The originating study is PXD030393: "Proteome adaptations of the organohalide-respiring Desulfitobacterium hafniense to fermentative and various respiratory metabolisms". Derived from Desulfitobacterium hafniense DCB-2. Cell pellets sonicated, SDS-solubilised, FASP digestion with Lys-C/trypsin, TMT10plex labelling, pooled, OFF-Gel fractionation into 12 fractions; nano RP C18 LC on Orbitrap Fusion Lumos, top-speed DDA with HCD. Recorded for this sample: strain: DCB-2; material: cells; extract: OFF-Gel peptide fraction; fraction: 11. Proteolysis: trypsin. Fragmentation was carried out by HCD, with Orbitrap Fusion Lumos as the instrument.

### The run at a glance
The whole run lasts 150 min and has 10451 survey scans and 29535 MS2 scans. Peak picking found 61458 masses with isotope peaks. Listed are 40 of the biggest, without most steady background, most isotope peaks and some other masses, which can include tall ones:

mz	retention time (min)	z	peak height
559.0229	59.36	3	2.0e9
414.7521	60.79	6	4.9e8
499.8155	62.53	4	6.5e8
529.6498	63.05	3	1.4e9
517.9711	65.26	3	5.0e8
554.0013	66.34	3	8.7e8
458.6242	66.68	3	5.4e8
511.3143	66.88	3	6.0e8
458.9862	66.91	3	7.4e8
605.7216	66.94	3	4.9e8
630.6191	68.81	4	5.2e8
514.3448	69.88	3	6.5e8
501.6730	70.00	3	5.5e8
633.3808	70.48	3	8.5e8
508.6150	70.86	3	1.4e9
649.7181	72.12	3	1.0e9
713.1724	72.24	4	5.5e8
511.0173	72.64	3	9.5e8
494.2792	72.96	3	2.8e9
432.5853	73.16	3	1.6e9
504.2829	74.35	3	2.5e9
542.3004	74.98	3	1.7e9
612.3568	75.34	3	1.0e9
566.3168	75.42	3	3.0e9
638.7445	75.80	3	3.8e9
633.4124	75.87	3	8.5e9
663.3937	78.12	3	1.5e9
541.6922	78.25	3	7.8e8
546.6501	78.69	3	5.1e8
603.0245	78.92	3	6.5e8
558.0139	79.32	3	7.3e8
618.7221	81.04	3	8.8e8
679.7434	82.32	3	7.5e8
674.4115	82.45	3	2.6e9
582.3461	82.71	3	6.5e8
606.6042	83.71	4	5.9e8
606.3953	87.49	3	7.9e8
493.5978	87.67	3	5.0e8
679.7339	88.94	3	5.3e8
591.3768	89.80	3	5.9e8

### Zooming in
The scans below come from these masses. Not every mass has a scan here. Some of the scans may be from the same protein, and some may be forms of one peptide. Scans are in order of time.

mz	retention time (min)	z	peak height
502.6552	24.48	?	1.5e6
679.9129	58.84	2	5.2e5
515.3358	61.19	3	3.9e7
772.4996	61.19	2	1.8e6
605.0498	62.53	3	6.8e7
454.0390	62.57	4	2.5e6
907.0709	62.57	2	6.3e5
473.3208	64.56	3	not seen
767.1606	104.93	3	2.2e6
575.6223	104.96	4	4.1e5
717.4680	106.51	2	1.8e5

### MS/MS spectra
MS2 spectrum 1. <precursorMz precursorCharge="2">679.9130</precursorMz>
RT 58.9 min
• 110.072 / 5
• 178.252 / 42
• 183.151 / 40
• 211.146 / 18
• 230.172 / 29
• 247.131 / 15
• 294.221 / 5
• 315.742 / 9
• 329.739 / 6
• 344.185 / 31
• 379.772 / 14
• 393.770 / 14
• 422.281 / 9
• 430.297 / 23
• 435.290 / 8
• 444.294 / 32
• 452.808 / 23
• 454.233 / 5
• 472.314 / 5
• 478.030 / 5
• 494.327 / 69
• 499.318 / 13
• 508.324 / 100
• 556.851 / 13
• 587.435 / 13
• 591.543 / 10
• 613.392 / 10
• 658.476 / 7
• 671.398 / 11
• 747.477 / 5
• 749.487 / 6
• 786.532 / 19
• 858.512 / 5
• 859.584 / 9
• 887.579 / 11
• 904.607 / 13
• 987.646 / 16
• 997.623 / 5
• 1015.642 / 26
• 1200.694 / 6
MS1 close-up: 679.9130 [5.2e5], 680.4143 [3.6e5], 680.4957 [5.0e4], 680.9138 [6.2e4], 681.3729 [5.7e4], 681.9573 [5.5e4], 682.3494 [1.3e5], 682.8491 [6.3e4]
Annotated peaks: internal PL-CO 183.151, internal PL 211.146, cleaved tag 230.172, y2 247.131, y3 344.185, b4-H2O++ 435.290, b4++ 444.294, y4-H2O 454.233, b5-H2O++ 499.318, b5++ 508.324, b6++ 556.851, b1 587.435, b7++ 613.392, b2 658.476, precursor-NH3++ 671.398, b3 786.532, a4 859.584, b4 887.579, a5 987.646, b5-H2O 997.623, b5 1015.642
Best match: [TMT6plex]-K[TMT6plex]AQTQPLD
Confidence: confident
Source protein: Glycine--tRNA ligase beta subunit (glyS, B8FUJ0)

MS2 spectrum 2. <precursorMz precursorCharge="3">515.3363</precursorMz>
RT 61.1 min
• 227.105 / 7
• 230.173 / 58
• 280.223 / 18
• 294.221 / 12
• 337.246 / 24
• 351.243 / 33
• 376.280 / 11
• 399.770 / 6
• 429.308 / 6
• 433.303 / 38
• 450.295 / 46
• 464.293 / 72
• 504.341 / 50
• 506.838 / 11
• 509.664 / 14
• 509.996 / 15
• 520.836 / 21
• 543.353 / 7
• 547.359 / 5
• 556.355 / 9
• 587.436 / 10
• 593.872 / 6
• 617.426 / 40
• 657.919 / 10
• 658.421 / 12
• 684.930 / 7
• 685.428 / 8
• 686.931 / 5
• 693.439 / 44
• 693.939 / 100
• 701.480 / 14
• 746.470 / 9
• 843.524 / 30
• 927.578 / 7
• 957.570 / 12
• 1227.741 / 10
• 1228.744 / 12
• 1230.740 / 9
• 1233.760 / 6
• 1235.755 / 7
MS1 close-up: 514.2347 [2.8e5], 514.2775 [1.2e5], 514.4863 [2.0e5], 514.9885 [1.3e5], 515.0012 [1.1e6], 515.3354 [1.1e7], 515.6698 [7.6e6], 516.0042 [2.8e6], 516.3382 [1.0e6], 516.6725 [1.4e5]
Annotated peaks: internal PE 227.105, cleaved tag 230.173, b1++ 294.221, b2++ 351.243, y1 376.280, b3++ 399.770, y2 433.303, b4++ 464.293, y3 504.341, precursor-NH3+++ 509.664, precursor-NH3+++ iso1 509.996, b5++ 520.836, b6++ 556.355, b1 587.436, y4 617.426, b2 701.480, y5 746.470, y6 843.524, b4 927.578, y7 957.570
Best match: [TMT6plex]-K[TMT6plex]NPELAGK[TMT6plex]
Confidence: confident
Source protein: DUF169 domain-containing protein (Dhaf_2252, B8FSS2)

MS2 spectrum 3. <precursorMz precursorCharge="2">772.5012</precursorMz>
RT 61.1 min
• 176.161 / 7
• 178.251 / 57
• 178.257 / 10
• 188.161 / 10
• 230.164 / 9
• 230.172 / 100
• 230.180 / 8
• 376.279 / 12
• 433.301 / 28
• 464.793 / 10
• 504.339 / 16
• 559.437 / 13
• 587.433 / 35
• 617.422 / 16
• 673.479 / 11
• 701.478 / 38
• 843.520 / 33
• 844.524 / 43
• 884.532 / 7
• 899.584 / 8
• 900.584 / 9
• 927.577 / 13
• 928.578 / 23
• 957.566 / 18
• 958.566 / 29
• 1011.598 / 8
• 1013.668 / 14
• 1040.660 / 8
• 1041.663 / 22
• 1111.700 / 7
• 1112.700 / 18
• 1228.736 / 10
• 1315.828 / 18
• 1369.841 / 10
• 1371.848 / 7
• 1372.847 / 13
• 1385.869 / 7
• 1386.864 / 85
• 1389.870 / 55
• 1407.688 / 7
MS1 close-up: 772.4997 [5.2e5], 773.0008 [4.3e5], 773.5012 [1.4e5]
The same neutral mass as scan 2, in a different charge state and at about the same time. The peaks in common include scan 2's b2, b4, y1, y2, y3, y4, y6 and y7.
Annotated peaks: cleaved tag 230.172, y1 376.279, y2 433.301, y3 504.339, a1 559.437, b1 587.433, y4 617.422, a2 673.479, b2 701.478, y6 843.520, a4 899.584, b4 927.577, y7 957.566, b5 1040.660, b6 1111.700
Best match: [TMT6plex]-K[TMT6plex]NPELAGK[TMT6plex]
Confidence: confident
Source protein: DUF169 domain-containing protein (Dhaf_2252, B8FSS2)

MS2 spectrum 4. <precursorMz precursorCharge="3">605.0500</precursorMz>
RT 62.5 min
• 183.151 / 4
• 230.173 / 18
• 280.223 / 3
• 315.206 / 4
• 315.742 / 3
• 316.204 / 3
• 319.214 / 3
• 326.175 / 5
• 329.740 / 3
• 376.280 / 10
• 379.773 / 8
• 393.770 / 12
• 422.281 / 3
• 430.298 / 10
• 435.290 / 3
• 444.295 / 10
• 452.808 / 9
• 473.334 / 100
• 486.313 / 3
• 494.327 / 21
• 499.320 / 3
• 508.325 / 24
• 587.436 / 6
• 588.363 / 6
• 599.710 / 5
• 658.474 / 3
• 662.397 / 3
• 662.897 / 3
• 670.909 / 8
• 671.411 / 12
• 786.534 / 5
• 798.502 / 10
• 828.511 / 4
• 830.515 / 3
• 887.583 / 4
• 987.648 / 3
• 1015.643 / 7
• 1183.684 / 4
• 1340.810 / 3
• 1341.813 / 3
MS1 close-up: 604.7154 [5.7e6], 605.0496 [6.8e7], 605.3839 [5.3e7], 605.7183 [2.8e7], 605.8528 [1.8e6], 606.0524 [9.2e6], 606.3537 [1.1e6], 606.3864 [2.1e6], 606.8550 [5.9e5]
Compared with scan 1, this peptide measures about 454.32 Da heavier. Shared peaks include that scan's b1, b2, b3, b4, b4++, b5 and b5++. Moved by the same mass: that scan's y3 to 798.502 (y5 here).
Annotated peaks: cleaved tag 230.173, internal PLD 326.175, b2++ 329.740, y1 376.280, b3++ 393.770, b4-H2O++ 435.290, b4++ 444.295, y2 473.334, b5-H2O++ 499.320, b5++ 508.325, b1 587.436, y3 588.363, b2 658.474, b8-NH3++ 662.397, b8-NH3++ iso1 662.897, b8++ 670.909, b8++ iso1 671.411, b3 786.534, y5 798.502, b4 887.583, a5 987.648, b5 1015.643, b8 1340.810, b8 iso1 1341.813
Best match: [TMT6plex]-K[TMT6plex]AQTQPLDPK[TMT6plex]
Confidence: confident
Source protein: Glycine--tRNA ligase beta subunit (glyS, B8FUJ0)

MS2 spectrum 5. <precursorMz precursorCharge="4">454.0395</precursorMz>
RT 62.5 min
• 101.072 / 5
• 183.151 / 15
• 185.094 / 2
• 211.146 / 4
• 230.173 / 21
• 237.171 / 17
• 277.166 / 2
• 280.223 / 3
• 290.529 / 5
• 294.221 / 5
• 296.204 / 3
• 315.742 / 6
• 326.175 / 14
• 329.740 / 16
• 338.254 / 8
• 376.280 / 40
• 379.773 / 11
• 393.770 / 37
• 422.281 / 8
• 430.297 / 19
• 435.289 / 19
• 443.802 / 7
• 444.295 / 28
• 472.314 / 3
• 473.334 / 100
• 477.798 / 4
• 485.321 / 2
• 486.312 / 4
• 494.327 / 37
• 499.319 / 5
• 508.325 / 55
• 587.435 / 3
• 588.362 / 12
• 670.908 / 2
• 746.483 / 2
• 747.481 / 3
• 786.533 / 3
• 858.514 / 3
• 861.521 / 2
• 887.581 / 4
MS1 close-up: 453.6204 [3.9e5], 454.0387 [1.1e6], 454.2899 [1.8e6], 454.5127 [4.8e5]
Same neutral mass as scan 4, in a different charge state and at about the same time. The peaks in common include that scan's b3++, b4, b4++, b5++, b8++, y1, y2 and y3.
Annotated peaks: immonium Q 101.072, internal PL-CO 183.151, internal PL 211.146, cleaved tag 230.173, y2++ 237.171, b1++ 294.221, internal PLD 326.175, b2++ 329.740, y1 376.280, b3++ 393.770, b4-H2O++ 435.289, b4++ 444.295, y2 473.334, b5-H2O++ 499.319, b5++ 508.325, b1 587.435, y3 588.362, b8++ 670.908, b3 786.533, b4 887.581
Best match: [TMT6plex]-K[TMT6plex]AQTQPLDPK[TMT6plex]
Confidence: confident
Source protein: Glycine--tRNA ligase beta subunit (glyS, B8FUJ0)

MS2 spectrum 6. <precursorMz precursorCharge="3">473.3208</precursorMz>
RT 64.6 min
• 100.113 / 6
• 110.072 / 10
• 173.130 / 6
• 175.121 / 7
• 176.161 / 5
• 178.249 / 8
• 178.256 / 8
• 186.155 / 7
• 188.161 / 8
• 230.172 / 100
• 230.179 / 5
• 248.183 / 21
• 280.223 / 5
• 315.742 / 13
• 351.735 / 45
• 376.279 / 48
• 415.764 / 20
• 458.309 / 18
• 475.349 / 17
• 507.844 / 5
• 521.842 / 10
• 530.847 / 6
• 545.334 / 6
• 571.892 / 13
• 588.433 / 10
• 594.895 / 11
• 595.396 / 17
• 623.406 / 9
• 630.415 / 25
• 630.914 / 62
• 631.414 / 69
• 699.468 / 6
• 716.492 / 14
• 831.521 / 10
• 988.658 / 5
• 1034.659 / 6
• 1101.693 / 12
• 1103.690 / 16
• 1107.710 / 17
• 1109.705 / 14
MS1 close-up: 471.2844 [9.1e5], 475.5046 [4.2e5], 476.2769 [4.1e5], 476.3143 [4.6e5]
Annotated peaks: cleaved tag 230.172, y1 376.279, b4++ 415.764, y2 475.349, b6++ 521.842, y3 588.433
Best match: [TMT6plex]-GK[TMT6plex]ADLVK[TMT6plex]
Confidence: possible
Source protein: Thioredoxin (Dhaf_3584, B8FQR4), if the peptide is right

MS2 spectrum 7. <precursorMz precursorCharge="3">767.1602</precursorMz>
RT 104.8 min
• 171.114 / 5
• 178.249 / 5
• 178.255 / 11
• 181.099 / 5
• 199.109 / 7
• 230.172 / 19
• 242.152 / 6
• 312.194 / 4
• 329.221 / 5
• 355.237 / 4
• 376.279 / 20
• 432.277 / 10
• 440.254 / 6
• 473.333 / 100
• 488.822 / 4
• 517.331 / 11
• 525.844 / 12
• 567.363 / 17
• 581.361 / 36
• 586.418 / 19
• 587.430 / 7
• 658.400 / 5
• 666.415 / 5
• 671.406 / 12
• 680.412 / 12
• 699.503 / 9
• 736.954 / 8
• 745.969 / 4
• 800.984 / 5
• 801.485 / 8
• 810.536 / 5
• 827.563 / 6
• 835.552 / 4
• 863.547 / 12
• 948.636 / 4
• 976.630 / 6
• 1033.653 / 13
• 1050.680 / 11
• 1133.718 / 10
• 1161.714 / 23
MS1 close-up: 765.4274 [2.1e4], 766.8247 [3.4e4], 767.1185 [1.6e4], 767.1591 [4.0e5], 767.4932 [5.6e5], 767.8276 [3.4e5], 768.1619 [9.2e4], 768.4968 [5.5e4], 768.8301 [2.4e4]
Annotated peaks: internal LG 171.114, internal PT-H2O 181.099, internal PT 199.109, cleaved tag 230.172, internal LQ 242.152, internal PTL 312.194, internal LQL 355.237, y1 376.279, b3++ 432.277, internal QPTL 440.254, y2 473.333, b4++ 488.822, b5++ 517.331, b6++ 581.361, y3 586.418, b1 587.430, b8-H2O++ 671.406, b8++ 680.412, y4 699.503, b9++ 736.954, b10++ 800.984, b10++ iso1 801.485, y5-NH3 810.536, y5 827.563, a3 835.552, b3 863.547, a4 948.636, b4 976.630, b5 1033.653, a6 1133.718, b6 1161.714
Best match: [TMT6plex]-K[TMT6plex]FELGQPTLQLLPK[TMT6plex]
Confidence: confident
Source protein: Glycine--tRNA ligase beta subunit (glyS, B8FUJ0)

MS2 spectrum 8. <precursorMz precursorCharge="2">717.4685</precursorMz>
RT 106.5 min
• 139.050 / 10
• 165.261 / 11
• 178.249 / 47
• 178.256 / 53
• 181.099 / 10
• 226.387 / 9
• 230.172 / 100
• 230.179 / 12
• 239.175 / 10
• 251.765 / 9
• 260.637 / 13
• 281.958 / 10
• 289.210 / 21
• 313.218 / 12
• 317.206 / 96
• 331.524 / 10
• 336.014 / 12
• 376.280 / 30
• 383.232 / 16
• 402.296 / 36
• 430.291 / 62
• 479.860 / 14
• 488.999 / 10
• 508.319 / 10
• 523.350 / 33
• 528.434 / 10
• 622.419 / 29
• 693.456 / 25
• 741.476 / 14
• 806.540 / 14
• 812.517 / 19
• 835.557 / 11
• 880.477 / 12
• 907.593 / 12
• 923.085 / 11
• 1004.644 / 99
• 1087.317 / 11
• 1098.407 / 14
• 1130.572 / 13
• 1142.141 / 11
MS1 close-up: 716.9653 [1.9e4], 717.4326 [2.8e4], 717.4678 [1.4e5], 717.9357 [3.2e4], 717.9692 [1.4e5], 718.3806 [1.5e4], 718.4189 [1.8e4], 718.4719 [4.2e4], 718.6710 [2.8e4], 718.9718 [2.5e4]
Annotated peaks: cleaved tag 230.172, a1 289.210, b1 317.206, y1 376.280, internal PTLA 383.232, a2 402.296, b2 430.291, y2 523.350, y3 622.419, y4 693.456, b5 741.476, y5 806.540, b6 812.517, y6 907.593, y7 1004.644
Best match: [TMT6plex]-SIPTLAVFK[TMT6plex]
Confidence: confident
Source protein: Thioredoxin (Dhaf_3584, B8FQR4)

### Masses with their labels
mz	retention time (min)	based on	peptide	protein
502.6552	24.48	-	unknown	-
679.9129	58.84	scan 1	[TMT6plex]-K[TMT6plex]AQTQPLD	glyS
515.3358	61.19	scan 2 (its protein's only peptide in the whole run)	[TMT6plex]-K[TMT6plex]NPELAGK[TMT6plex]	DUF169 domain-containing protein (B8FSS2) (rests on one peptide)
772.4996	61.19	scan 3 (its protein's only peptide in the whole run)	[TMT6plex]-K[TMT6plex]NPELAGK[TMT6plex]	DUF169 domain-containing protein (B8FSS2) (rests on one peptide)
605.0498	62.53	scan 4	[TMT6plex]-K[TMT6plex]AQTQPLDPK[TMT6plex]	glyS
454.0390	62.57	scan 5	[TMT6plex]-K[TMT6plex]AQTQPLDPK[TMT6plex]	glyS
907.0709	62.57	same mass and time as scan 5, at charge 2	[TMT6plex]-K[TMT6plex]AQTQPLDPK[TMT6plex]	glyS
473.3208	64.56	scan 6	[TMT6plex]-GK[TMT6plex]ADLVK[TMT6plex] (uncertain)	Thioredoxin (B8FQR4), if the peptide is right
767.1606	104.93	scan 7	[TMT6plex]-K[TMT6plex]FELGQPTLQLLPK[TMT6plex]	glyS
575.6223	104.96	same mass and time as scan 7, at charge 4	[TMT6plex]-K[TMT6plex]FELGQPTLQLLPK[TMT6plex]	glyS
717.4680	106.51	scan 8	[TMT6plex]-SIPTLAVFK[TMT6plex]	Thioredoxin (B8FQR4)

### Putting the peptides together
- Scans 1, 4, 5 and 7: 3 peptides of Glycine--tRNA ligase beta subunit (glyS, B8FUJ0). These scans cover residues 119-132 and 596-605 of its 690 residues.